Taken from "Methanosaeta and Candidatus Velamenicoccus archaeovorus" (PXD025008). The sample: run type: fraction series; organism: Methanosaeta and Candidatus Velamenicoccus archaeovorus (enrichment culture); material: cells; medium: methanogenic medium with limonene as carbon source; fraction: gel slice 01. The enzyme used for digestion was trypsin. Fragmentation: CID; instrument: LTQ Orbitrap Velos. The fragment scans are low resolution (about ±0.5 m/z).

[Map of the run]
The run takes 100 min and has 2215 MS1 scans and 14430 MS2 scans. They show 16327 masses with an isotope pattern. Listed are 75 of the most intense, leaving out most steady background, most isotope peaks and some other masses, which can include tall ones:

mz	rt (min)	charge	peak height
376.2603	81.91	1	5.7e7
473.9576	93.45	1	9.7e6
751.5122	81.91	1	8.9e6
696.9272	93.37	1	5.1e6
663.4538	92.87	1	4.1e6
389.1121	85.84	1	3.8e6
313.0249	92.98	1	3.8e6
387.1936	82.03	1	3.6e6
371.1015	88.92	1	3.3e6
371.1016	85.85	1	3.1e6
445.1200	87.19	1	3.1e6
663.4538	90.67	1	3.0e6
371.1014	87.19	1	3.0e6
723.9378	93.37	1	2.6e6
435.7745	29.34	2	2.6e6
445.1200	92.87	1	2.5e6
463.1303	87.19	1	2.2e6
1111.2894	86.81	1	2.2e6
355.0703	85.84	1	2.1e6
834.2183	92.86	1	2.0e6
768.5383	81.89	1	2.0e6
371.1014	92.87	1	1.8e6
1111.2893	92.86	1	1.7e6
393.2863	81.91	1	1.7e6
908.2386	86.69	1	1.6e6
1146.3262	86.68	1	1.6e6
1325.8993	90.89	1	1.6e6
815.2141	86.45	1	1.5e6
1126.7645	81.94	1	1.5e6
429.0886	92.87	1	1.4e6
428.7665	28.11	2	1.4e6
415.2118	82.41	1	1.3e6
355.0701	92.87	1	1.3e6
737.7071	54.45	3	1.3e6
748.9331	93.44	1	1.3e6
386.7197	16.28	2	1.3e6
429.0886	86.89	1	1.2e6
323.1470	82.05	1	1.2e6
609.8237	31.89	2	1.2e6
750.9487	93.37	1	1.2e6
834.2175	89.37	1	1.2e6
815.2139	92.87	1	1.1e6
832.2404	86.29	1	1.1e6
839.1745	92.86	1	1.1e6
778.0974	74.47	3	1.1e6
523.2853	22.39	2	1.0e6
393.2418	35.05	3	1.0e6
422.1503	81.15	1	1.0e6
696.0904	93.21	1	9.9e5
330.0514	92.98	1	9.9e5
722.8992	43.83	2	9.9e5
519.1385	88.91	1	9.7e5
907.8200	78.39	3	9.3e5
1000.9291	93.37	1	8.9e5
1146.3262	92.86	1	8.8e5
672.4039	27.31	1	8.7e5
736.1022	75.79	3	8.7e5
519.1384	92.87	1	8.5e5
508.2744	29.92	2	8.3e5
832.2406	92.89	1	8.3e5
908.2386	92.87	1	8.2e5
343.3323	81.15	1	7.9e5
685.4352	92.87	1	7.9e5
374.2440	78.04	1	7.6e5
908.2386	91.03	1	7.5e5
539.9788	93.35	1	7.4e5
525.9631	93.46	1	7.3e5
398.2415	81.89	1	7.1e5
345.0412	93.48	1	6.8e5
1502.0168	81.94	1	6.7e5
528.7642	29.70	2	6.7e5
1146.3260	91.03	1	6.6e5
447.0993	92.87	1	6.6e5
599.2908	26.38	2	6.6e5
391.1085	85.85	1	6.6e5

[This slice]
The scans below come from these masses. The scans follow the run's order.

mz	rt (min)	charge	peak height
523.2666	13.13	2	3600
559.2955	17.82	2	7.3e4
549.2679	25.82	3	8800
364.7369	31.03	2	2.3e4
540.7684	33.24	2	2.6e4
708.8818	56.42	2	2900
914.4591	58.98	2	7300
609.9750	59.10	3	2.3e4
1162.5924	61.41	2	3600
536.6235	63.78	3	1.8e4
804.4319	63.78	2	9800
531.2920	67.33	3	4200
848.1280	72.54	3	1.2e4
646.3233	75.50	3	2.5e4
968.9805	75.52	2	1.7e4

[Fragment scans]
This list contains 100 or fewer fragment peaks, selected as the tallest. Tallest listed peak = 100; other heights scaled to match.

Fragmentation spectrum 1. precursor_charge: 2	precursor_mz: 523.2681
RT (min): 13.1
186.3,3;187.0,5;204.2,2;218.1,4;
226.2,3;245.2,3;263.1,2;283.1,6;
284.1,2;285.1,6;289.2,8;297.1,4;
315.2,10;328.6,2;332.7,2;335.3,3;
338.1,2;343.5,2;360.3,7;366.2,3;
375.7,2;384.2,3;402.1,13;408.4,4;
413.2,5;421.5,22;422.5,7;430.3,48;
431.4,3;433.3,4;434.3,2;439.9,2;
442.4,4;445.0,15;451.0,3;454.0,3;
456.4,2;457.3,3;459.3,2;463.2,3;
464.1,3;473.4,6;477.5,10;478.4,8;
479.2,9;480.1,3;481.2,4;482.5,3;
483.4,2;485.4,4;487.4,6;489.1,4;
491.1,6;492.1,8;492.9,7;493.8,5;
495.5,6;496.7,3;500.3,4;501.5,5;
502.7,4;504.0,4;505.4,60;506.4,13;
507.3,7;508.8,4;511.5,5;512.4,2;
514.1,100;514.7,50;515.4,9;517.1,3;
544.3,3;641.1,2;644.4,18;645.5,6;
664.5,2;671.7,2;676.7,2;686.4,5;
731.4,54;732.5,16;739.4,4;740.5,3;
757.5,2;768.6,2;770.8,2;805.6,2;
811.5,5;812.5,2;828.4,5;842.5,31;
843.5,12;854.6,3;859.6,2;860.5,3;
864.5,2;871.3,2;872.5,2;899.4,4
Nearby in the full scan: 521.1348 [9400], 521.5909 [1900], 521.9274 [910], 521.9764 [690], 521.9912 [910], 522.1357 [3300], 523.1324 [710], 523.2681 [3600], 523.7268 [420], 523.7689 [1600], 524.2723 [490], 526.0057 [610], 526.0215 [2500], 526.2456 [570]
Annotated peaks: 218.1 -> y2; 289.2 -> y3; 360.3 -> y4; 473.4 -> y5; 644.4 -> y7; 731.4 -> y8; 430.3 -> y9++; 187.0 -> b2; 315.2 -> b3; 402.1 -> b4; 828.4 -> b9; 899.4 -> b10; 842.5 -> y9-NH3; 297.1 -> b3-H2O; 384.2 -> b4-H2O; 739.4 -> b8-H2O; 514.1 -> p-H2O++; 645.5 -> y7 13C; 732.5 -> y8 13C; 843.5 -> y9-NH3 13C
Plausible peptides: {"DAQSGNIAAAK": "99%"}

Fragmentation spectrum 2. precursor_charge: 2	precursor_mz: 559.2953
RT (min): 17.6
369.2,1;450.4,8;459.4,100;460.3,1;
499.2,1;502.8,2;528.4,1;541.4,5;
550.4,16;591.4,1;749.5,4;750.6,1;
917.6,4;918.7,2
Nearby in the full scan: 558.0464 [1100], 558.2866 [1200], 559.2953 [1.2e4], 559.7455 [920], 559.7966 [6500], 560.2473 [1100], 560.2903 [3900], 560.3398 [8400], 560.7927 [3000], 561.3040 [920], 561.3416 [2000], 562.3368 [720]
Annotated peaks: 749.5 -> y7; 917.6 -> y9; 459.4 -> y9++; 450.4 -> y9-H2O++; 550.4 -> p-H2O++; 750.6 -> y7 13C; 918.7 -> y9 13C
Plausible peptides: {"LSPAGTSTVER": "90%"}

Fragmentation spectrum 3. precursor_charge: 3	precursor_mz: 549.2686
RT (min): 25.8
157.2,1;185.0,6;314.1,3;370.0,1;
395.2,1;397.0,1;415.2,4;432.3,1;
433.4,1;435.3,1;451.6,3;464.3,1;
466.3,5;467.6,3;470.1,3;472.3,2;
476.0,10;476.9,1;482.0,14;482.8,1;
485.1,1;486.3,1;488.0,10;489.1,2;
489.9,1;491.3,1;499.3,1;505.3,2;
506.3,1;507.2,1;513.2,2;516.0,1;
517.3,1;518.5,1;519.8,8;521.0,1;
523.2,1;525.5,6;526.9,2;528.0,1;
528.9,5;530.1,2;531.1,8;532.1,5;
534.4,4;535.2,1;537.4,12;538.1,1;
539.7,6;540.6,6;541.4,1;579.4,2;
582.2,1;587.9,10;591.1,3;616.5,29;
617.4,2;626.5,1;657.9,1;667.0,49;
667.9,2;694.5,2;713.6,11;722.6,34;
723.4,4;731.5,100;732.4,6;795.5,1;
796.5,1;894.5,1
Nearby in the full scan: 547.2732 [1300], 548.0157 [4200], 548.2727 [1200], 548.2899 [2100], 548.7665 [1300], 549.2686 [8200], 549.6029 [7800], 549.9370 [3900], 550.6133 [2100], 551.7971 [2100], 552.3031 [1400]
Annotated peaks: 466.3 -> y4; 694.5 -> y6; 451.6 -> y8++; 587.9 -> y11++; 667.0 -> y13++; 731.5 -> y14++; 488.0 -> y14+++; 185.0 -> b2; 314.1 -> b3; 415.2 -> b4; 534.4 -> b11++; 591.1 -> b12++; 722.6 -> y14-H2O++; 482.0 -> y14-H2O+++; 531.1 -> a6; 616.5 -> y12++ or b7
Plausible peptides: {"ALETGSGQHADIAYGR": "99%"}

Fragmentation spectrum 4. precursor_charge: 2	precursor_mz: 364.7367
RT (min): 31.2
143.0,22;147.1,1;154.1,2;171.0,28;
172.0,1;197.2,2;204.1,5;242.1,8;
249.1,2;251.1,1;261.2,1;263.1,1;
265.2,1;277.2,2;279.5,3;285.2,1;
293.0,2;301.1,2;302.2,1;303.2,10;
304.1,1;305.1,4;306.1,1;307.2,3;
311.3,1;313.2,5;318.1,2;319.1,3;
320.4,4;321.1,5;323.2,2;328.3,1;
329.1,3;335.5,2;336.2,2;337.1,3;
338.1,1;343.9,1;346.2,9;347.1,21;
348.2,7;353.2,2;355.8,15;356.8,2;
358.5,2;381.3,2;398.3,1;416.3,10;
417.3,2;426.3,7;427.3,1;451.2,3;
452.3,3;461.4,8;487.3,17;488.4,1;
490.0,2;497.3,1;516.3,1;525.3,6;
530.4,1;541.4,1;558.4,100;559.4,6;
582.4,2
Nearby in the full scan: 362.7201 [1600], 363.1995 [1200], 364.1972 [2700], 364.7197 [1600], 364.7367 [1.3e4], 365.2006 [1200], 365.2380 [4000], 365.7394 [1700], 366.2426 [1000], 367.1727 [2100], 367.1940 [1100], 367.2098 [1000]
Annotated peaks: 204.1 -> y2; 303.2 -> y3; 416.3 -> y4; 487.3 -> y5; 558.4 -> y6; 336.2 -> y7++; 171.0 -> b2; 242.1 -> b3; 313.2 -> b4; 426.3 -> b5; 525.3 -> b6; 143.0 -> a2; 355.8 -> p-H2O++; 417.3 -> y4 13C; 427.3 -> b5 13C; 488.4 -> y5 13C; 559.4 -> y6 13C
Plausible peptides: {"GLAAIVGK": "99%"}

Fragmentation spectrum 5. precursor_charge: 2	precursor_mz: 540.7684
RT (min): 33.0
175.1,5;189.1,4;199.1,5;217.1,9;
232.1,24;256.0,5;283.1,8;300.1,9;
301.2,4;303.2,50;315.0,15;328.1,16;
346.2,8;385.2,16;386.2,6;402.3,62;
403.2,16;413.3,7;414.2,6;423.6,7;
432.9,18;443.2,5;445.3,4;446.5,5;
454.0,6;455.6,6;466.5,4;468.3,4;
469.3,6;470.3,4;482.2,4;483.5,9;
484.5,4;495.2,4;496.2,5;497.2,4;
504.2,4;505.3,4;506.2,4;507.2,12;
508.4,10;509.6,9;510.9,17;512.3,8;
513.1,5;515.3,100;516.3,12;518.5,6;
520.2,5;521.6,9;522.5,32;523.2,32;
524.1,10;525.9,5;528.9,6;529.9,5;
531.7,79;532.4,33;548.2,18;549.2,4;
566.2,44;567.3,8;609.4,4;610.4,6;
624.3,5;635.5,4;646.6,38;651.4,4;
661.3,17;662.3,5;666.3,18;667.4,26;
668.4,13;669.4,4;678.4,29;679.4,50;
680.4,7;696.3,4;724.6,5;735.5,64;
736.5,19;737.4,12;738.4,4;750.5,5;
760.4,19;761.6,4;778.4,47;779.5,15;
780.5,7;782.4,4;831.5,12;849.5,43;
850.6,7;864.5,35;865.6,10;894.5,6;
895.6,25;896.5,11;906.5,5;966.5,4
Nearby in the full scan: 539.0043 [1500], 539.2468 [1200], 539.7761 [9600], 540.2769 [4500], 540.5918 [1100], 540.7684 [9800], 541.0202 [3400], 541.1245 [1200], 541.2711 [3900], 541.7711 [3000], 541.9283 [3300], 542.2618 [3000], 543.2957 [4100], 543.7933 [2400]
Annotated peaks: 175.1 -> y1; 232.1 -> y2; 303.2 -> y3; 402.3 -> y4; 515.3 -> y5; 678.4 -> y6; 735.5 -> y7; 864.5 -> y8; 432.9 -> y8++; 483.5 -> y9++; 217.1 -> b2; 346.2 -> b3; 403.2 -> b4; 566.2 -> b5; 679.4 -> b6; 778.4 -> b7; 849.5 -> b8; 906.5 -> b9; 199.1 -> b2-H2O; 328.1 -> b3-H2O; 385.2 -> b4-H2O; 548.2 -> b5-H2O; 661.3 -> b6-H2O; 760.4 -> b7-H2O; 831.5 -> b8-H2O; 189.1 -> a2; 531.7 -> p-H2O++; 516.3 -> y5 13C; 549.2 -> b5-H2O 13C; 567.3 -> b5 13C; 662.3 -> b6-H2O 13C; 680.4 -> b6 13C; 736.5 -> y7 13C; 761.6 -> b7-H2O 13C; 779.5 -> b7 13C; 850.6 -> b8 13C; 865.6 -> y8 13C
Plausible peptides: {"DTEGYLVAGR": "99%"}

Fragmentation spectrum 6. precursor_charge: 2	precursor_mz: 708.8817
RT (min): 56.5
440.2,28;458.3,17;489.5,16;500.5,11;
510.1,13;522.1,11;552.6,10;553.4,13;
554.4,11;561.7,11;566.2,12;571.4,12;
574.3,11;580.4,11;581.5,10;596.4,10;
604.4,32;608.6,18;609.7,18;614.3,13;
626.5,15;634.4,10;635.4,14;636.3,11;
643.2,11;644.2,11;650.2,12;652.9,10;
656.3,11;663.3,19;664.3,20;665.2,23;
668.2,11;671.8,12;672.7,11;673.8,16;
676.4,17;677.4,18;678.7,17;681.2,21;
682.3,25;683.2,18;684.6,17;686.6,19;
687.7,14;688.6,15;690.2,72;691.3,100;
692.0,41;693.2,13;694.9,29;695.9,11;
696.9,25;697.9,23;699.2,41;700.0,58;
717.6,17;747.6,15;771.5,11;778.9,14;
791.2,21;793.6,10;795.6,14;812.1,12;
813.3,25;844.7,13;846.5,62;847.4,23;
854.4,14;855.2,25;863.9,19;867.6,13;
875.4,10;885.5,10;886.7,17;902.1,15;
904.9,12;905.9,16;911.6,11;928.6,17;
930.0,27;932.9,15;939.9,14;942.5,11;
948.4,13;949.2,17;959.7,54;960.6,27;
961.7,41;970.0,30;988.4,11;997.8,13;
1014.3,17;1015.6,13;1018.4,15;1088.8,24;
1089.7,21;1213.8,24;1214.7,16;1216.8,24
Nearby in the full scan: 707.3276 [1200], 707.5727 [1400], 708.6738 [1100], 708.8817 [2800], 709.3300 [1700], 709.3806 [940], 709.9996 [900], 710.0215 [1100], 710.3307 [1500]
Annotated peaks: 489.5 -> y5; 604.4 -> y6; 717.6 -> y7; 846.5 -> y8; 959.7 -> y9; 1088.8 -> y10; 1216.8 -> y12; 458.3 -> b5; 571.4 -> b6; 928.6 -> b9; 1015.6 -> b10; 1213.8 -> b12; 553.4 -> b6-H2O; 700.0 -> p-H2O++; 847.4 -> y8 13C; 960.6 -> y9 13C; 1089.7 -> y10 13C; 1214.7 -> b12 13C
Plausible peptides: {"SLGAELELDSVVGK": "99%"}

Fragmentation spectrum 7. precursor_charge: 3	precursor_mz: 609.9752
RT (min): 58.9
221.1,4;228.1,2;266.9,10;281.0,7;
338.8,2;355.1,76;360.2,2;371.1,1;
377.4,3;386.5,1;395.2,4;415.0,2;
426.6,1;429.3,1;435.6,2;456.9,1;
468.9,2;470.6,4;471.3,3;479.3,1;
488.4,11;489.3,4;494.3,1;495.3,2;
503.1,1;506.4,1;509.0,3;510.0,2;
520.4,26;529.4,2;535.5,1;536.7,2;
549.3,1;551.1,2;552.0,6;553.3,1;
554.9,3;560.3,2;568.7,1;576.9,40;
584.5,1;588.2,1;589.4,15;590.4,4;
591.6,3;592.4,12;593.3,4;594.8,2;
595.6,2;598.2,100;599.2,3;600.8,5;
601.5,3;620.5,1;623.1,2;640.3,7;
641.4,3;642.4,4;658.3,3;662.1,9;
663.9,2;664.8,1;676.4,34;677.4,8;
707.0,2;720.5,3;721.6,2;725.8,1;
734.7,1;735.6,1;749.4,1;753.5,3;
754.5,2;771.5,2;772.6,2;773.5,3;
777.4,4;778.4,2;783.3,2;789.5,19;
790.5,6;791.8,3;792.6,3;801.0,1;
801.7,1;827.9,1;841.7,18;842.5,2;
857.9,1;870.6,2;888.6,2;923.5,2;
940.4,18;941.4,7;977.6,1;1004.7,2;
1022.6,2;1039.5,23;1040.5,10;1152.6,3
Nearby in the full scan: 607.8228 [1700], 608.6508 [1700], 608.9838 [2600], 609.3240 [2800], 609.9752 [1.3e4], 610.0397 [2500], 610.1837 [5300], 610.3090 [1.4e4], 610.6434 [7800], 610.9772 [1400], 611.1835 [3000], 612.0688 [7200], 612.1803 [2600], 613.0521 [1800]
Annotated peaks: 360.2 -> y3; 488.4 -> y4; 589.4 -> y5; 676.4 -> y6; 338.8 -> y6++; 789.5 -> y7; 395.2 -> y7++; 888.6 -> y8; 554.9 -> y10++; 720.5 -> b6; 777.4 -> b7; 940.4 -> b8; 1039.5 -> b9; 520.4 -> b9++; 1152.6 -> b10; 576.9 -> b10++; 841.7 -> b15++; 771.5 -> y7-H2O; 772.6 -> y7-NH3; 662.1 -> b12-H2O++; 489.3 -> y4 13C; 590.4 -> y5 13C; 677.4 -> y6 13C; 721.6 -> b6 13C; 778.4 -> b7 13C; 790.5 -> y7 13C; 941.4 -> b8 13C; 1040.5 -> b9 13C
Plausible peptides: {"LNDDYVGYVLSTQNVK": "99%"}

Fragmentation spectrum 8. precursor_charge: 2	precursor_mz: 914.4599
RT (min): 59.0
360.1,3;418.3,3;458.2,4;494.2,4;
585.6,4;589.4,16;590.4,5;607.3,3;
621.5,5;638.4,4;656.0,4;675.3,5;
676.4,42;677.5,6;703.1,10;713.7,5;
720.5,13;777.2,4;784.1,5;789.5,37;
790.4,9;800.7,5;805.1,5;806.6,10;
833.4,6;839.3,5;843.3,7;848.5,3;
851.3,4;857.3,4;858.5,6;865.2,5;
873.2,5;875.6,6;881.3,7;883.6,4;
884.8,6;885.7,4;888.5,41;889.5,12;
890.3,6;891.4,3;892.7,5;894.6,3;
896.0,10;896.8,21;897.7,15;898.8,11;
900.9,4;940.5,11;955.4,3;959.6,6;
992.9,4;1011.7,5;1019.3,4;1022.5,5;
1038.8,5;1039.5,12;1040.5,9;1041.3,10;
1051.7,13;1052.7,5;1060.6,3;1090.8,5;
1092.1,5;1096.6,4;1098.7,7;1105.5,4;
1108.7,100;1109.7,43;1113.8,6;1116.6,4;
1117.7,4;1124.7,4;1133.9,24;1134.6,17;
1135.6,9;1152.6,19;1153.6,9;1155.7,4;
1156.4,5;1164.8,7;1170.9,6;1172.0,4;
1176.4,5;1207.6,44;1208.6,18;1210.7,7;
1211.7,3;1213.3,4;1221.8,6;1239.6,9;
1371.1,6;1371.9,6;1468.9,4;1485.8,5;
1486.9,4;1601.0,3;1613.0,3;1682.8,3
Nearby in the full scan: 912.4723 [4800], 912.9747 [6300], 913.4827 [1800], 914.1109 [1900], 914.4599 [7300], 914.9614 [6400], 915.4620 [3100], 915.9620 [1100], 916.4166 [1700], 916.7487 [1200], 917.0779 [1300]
The same neutral mass as scan 7, in a different charge state and at about the same time. Recurring here: scan 7's b6, b8, b9, b10, y5, y6, y7 and y8.
Annotated peaks: 589.4 -> y5; 676.4 -> y6; 789.5 -> y7; 888.5 -> y8; 1051.7 -> y9; 1108.7 -> y10; 1207.6 -> y11; 1485.8 -> y13; 458.2 -> b4; 621.5 -> b5; 720.5 -> b6; 940.5 -> b8; 1039.5 -> b9; 1152.6 -> b10; 1239.6 -> b11; 1022.5 -> b9-NH3; 1134.6 -> b10-H2O; 590.4 -> y5 13C; 677.5 -> y6 13C; 790.4 -> y7 13C; 889.5 -> y8 13C; 1040.5 -> b9 13C; 1052.7 -> y9 13C; 1109.7 -> y10 13C; 1153.6 -> b10 13C; 1208.6 -> y11 13C; 1486.9 -> y13 13C
Plausible peptides: {"LNDDYVGYVLSTQNVK": "99%"}

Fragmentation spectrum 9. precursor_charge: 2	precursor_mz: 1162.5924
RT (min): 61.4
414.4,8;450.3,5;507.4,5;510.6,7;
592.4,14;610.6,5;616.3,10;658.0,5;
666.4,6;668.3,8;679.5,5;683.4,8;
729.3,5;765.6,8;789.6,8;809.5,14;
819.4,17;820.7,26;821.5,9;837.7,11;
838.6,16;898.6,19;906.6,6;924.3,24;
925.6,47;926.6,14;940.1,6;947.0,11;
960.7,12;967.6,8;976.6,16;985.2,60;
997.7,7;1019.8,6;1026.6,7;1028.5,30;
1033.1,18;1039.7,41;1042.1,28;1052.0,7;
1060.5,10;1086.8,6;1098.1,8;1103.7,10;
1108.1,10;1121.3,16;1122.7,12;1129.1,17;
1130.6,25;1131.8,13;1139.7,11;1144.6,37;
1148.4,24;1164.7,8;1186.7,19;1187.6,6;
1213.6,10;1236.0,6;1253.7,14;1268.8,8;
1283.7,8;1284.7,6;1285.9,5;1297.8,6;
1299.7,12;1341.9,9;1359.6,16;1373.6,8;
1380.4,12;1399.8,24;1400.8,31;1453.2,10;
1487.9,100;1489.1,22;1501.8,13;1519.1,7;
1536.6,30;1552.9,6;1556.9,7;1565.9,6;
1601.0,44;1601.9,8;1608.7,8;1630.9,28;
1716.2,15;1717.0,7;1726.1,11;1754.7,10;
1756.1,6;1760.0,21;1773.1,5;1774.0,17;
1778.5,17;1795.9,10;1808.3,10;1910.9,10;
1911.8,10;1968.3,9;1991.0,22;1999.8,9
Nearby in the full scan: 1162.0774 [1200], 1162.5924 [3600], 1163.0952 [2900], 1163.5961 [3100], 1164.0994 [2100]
Annotated peaks: 414.4 -> y4; 925.6 -> y9; 1039.7 -> y10; 1186.7 -> y11; 1299.7 -> y12; 1400.8 -> y13; 1487.9 -> y14; 1601.0 -> y15; 1773.1 -> y17; 985.2 -> y19++; 1042.1 -> y20++; 1399.8 -> b14; 1795.9 -> b18; 1910.9 -> b19; 610.6 -> y6-H2O; 1756.1 -> y17-NH3; 592.4 -> b7-NH3; 820.7 -> b9-NH3; 906.6 -> b10-H2O; 1268.8 -> b13-NH3; 809.5 -> a9; 997.7 -> a11; 821.5 -> b9-NH3 13C; 926.6 -> y9 13C; 1187.6 -> y11 13C; 1489.1 -> y14 13C; 1601.9 -> y15 13C; 1911.8 -> b19 13C
Plausible peptides: {"ALGNPVGDISTLM[+15.9949]NPEAVDGIPK": "99%"}

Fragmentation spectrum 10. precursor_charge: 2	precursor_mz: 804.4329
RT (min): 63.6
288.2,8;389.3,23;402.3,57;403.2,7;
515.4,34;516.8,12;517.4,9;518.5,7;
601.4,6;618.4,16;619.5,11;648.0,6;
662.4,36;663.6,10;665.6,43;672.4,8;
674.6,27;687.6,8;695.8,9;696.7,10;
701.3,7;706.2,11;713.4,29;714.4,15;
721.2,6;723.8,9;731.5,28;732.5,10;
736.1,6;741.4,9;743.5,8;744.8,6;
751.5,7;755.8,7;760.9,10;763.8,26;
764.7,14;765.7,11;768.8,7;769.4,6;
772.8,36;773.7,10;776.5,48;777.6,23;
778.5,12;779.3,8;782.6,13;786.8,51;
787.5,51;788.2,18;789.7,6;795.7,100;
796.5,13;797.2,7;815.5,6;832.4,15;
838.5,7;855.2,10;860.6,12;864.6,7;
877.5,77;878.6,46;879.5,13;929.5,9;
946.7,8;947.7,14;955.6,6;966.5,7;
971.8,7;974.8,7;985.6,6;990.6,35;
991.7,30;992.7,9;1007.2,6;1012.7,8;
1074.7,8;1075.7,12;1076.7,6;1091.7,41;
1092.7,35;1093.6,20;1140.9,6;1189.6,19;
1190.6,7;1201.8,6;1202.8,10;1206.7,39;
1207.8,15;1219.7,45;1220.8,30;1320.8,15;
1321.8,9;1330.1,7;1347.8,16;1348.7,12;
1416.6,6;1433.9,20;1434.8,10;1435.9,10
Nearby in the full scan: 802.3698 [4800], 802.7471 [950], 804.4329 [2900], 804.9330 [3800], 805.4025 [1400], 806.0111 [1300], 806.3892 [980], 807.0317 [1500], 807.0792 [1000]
Annotated peaks: 288.2 -> y2; 402.3 -> y3; 515.4 -> y4; 662.4 -> y5; 776.5 -> y6; 877.5 -> y7; 990.6 -> y8; 1091.7 -> y9; 1219.7 -> y10; 1347.8 -> y11; 674.6 -> y11++; 389.3 -> b3; 517.4 -> b4; 618.4 -> b5; 731.5 -> b6; 832.4 -> b7; 946.7 -> b8; 1206.7 -> b10; 1320.8 -> b11; 1433.9 -> b12; 1074.7 -> y9-NH3; 1201.8 -> y10-H2O; 713.4 -> b6-H2O; 815.5 -> b7-NH3; 929.5 -> b8-NH3; 1189.6 -> b10-NH3; 795.7 -> p-H2O++; 403.2 -> y3 13C; 663.6 -> y5 13C; 732.5 -> b6 13C; 777.6 -> y6 13C; 878.6 -> y7 13C; 1092.7 -> y9 13C; 1190.6 -> b10-NH3 13C; 1207.8 -> b10 13C; 1220.8 -> y10 13C; 1321.8 -> b11 13C; 1348.7 -> y11 13C; 1434.8 -> b12 13C
Plausible peptides: {"M[+15.9949]LQQTLTNFINLR": "99%"}

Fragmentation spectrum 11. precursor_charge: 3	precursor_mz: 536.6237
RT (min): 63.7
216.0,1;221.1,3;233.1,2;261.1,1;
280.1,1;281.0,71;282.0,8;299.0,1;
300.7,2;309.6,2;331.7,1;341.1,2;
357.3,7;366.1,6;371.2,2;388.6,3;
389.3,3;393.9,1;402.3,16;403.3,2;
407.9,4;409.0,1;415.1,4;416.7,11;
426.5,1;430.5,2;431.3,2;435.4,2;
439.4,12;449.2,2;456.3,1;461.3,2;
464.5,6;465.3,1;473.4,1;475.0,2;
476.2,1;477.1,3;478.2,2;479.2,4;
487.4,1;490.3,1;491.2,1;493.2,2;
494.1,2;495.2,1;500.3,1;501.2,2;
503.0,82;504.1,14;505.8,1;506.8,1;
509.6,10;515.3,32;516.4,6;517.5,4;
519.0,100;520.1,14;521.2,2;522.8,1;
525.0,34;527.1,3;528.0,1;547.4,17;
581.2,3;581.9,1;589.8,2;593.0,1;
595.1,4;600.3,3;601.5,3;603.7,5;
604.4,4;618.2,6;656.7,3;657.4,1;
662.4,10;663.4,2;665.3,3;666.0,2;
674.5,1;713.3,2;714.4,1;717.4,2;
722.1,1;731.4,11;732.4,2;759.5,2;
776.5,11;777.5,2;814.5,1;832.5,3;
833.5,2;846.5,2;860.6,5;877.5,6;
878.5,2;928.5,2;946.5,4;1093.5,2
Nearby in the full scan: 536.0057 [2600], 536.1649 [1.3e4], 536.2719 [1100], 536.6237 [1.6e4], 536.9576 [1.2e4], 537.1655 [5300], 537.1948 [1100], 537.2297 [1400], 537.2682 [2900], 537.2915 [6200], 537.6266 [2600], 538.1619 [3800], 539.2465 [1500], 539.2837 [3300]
Same neutral mass as scan 10, in a different charge state and at about the same time. Recurring here: scan 10's b6, b7, b8, y3, y4, y5, y6 and y7.
Annotated peaks: 402.3 -> y3; 515.3 -> y4; 662.4 -> y5; 776.5 -> y6; 877.5 -> y7; 439.4 -> y7++; 389.3 -> b3; 618.2 -> b5; 731.4 -> b6; 832.5 -> b7; 416.7 -> b7++; 946.5 -> b8; 1093.5 -> b9; 547.4 -> b9++; 600.3 -> b5-H2O; 357.3 -> b6-H2O++; 403.3 -> y3 13C; 516.4 -> y4 13C; 663.4 -> y5 13C; 732.4 -> b6 13C; 777.5 -> y6 13C; 833.5 -> b7 13C; 878.5 -> y7 13C
Plausible peptides: {"M[+15.9949]LQQTLTNFINLR": "99%"}

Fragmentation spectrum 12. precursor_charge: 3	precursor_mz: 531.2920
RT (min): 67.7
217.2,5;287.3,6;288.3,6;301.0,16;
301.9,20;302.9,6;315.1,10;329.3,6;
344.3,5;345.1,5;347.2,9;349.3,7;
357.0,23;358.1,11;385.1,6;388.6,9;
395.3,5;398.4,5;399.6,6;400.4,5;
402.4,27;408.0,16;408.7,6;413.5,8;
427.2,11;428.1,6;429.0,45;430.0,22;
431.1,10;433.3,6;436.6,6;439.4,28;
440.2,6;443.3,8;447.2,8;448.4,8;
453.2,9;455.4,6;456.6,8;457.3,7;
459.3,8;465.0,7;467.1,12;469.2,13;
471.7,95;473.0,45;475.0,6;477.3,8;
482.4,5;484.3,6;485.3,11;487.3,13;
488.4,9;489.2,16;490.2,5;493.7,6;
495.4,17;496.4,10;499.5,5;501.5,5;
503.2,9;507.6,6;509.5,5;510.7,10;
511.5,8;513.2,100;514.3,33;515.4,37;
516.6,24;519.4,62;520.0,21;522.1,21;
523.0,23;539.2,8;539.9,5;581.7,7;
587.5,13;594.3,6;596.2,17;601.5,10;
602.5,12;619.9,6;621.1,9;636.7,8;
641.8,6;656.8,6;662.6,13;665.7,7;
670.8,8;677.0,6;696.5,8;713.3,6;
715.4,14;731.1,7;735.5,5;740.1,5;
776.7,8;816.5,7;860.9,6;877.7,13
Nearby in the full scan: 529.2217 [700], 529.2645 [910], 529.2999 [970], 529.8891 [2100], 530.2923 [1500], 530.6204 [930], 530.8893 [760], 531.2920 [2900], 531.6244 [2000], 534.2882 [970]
Compared with scan 11, this peptide measures about 16.00 Da lighter. The peaks in common include scan 11's y3, y4, y5, y6, y7 and y7++. Shifted by that mass: scan 11's b5 to 602.5, b6 to 715.4, b7 to 816.5.
Annotated peaks: 402.4 -> y3; 515.4 -> y4; 662.6 -> y5; 776.7 -> y6; 877.7 -> y7; 439.4 -> y7++; 501.5 -> b4; 602.5 -> b5; 715.4 -> b6; 816.5 -> b7; 596.2 -> b10++; 217.2 -> a2
Plausible peptides: {"MLQQTLTNFINLR": "99%"}

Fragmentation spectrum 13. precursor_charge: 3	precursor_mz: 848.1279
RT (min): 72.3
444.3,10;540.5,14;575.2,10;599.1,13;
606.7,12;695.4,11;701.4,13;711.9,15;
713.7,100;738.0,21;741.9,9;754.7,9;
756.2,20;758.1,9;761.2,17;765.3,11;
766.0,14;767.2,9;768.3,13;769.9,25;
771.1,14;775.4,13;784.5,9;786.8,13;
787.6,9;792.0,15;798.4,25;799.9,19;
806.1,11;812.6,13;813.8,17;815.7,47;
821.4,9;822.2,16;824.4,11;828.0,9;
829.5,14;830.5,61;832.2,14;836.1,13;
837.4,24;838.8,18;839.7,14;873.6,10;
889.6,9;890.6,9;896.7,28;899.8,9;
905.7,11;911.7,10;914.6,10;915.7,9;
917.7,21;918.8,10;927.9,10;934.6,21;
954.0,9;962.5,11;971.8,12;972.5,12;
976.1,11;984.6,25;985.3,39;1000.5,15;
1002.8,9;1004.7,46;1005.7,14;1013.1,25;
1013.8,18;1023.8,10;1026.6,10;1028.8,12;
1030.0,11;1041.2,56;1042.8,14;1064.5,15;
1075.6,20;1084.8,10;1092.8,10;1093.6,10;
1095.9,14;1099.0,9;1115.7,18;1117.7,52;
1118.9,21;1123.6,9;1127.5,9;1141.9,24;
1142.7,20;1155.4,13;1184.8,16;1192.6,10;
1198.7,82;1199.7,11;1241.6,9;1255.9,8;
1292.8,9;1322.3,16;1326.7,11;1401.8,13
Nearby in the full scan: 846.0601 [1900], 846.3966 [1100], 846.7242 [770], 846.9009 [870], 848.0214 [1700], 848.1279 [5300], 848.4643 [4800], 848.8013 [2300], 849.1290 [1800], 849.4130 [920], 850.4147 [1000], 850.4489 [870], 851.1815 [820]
Annotated peaks: 917.7 -> y8; 1004.7 -> y9; 1117.7 -> y10; 540.5 -> b5; 914.6 -> b9; 1141.9 -> b11; 713.7 -> b14++; 813.8 -> b16++; 1041.2 -> b20++; 1084.8 -> b21++; 1198.7 -> b23++; 896.7 -> b9-H2O; 918.8 -> y8 13C; 1005.7 -> y9 13C; 1118.9 -> y10 13C
Plausible peptides: {"LNQLASTSVVQANVISDNIISDIK": "90%"}

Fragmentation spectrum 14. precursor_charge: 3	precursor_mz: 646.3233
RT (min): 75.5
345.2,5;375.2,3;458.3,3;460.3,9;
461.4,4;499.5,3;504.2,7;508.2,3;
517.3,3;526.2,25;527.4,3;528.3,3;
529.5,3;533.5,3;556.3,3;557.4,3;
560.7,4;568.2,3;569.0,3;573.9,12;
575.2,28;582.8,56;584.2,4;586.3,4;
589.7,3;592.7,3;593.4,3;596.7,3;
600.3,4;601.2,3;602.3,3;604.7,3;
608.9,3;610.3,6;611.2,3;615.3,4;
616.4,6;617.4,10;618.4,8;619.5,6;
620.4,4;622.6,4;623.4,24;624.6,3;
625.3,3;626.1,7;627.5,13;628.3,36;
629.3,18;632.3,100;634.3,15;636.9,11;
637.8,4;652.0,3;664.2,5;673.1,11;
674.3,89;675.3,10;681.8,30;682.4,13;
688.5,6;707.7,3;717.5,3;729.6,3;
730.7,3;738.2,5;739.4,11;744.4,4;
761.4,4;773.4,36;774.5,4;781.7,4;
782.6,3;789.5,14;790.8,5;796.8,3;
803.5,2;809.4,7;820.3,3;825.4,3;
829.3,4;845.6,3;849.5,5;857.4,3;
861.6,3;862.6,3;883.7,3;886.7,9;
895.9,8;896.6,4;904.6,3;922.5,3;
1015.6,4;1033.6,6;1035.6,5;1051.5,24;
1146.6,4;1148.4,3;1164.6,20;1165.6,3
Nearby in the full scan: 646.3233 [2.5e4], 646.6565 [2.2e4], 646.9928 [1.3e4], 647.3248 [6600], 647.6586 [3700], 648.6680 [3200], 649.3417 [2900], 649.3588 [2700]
Annotated peaks: 345.2 -> y3; 460.3 -> y4; 575.2 -> y5; 674.3 -> y6; 773.4 -> y7; 886.7 -> y8; 1015.6 -> y9; 610.3 -> b5; 809.4 -> b7; 922.5 -> b8; 1051.5 -> b9; 526.2 -> b9++; 1164.6 -> b10; 582.8 -> b10++; 632.3 -> b11++; 681.8 -> b12++; 739.4 -> b13++; 573.9 -> b10-H2O++; 623.4 -> b11-H2O++; 673.1 -> b12-H2O++; 461.4 -> y4 13C; 675.3 -> y6 13C; 774.5 -> y7 13C; 1165.6 -> b10 13C
Plausible peptides: {"ESVFM[+15.9949]QALELVVDDPTK": "99%"}

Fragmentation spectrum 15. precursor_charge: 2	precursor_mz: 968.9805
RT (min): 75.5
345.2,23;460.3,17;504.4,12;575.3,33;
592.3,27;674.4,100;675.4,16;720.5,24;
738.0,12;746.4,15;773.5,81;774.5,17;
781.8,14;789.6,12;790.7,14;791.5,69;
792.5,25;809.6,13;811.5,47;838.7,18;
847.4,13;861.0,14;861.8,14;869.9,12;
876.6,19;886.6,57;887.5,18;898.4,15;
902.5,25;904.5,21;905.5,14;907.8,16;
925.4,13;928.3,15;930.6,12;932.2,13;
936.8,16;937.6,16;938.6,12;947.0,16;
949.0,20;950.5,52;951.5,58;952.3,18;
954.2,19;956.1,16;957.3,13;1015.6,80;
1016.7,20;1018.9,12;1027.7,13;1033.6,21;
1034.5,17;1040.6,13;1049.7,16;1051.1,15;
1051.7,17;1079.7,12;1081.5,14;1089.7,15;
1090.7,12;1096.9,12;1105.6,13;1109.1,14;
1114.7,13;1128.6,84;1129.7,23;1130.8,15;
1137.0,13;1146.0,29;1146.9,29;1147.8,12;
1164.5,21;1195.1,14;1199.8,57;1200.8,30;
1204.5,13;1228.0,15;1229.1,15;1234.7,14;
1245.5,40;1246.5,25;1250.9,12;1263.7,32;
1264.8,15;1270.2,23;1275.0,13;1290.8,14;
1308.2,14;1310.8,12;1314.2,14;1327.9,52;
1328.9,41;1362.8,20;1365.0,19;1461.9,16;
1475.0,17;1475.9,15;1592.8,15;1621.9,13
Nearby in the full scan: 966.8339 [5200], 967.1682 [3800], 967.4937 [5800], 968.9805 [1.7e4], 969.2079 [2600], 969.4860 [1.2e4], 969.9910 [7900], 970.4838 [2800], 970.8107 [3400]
Same neutral mass as scan 14, at another charge and at about the same time. Shared peaks include scan 14's b7, y3, y4, y5, y6, y7, y8 and y9.
Annotated peaks: 345.2 -> y3; 460.3 -> y4; 575.3 -> y5; 674.4 -> y6; 773.5 -> y7; 886.6 -> y8; 1015.6 -> y9; 1128.6 -> y10; 1199.8 -> y11; 1327.9 -> y12; 1475.0 -> y13; 738.0 -> y13++; 1621.9 -> y14; 811.5 -> y14++; 809.6 -> b7; 1263.7 -> b11; 1362.8 -> b12; 1592.8 -> b14; 1310.8 -> y12-NH3; 592.3 -> b5-H2O; 720.5 -> b6-H2O; 791.5 -> b7-H2O; 1033.6 -> b9-H2O; 904.5 -> b8-H2O or y16++; 675.4 -> y6 13C; 774.5 -> y7 13C; 887.5 -> y8 13C; 1016.7 -> y9 13C; 1129.7 -> y10 13C; 1200.8 -> y11 13C; 1264.8 -> b11 13C; 1328.9 -> y12 13C; 1475.9 -> y13 13C
Plausible peptides: {"ESVFM[+15.9949]QALELVVDDPTK": "99%"}

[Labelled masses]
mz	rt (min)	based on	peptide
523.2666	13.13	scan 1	DAQSGNIAAAK
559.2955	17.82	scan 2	LSPAGTSTVER
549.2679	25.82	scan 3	ALETGSGQHADIAYGR
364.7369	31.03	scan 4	GLAAIVGK
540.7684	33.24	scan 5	DTEGYLVAGR
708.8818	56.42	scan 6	SLGAELELDSVVGK
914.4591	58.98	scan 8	LNDDYVGYVLSTQNVK
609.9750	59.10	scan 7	LNDDYVGYVLSTQNVK
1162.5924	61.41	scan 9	ALGNPVGDISTLM[+15.9949]NPEAVDGIPK
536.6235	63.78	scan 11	M[+15.9949]LQQTLTNFINLR
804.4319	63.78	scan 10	M[+15.9949]LQQTLTNFINLR
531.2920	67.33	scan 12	MLQQTLTNFINLR
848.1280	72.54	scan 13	LNQLASTSVVQANVISDNIISDIK
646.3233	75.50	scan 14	ESVFM[+15.9949]QALELVVDDPTK
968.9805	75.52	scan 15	ESVFM[+15.9949]QALELVVDDPTK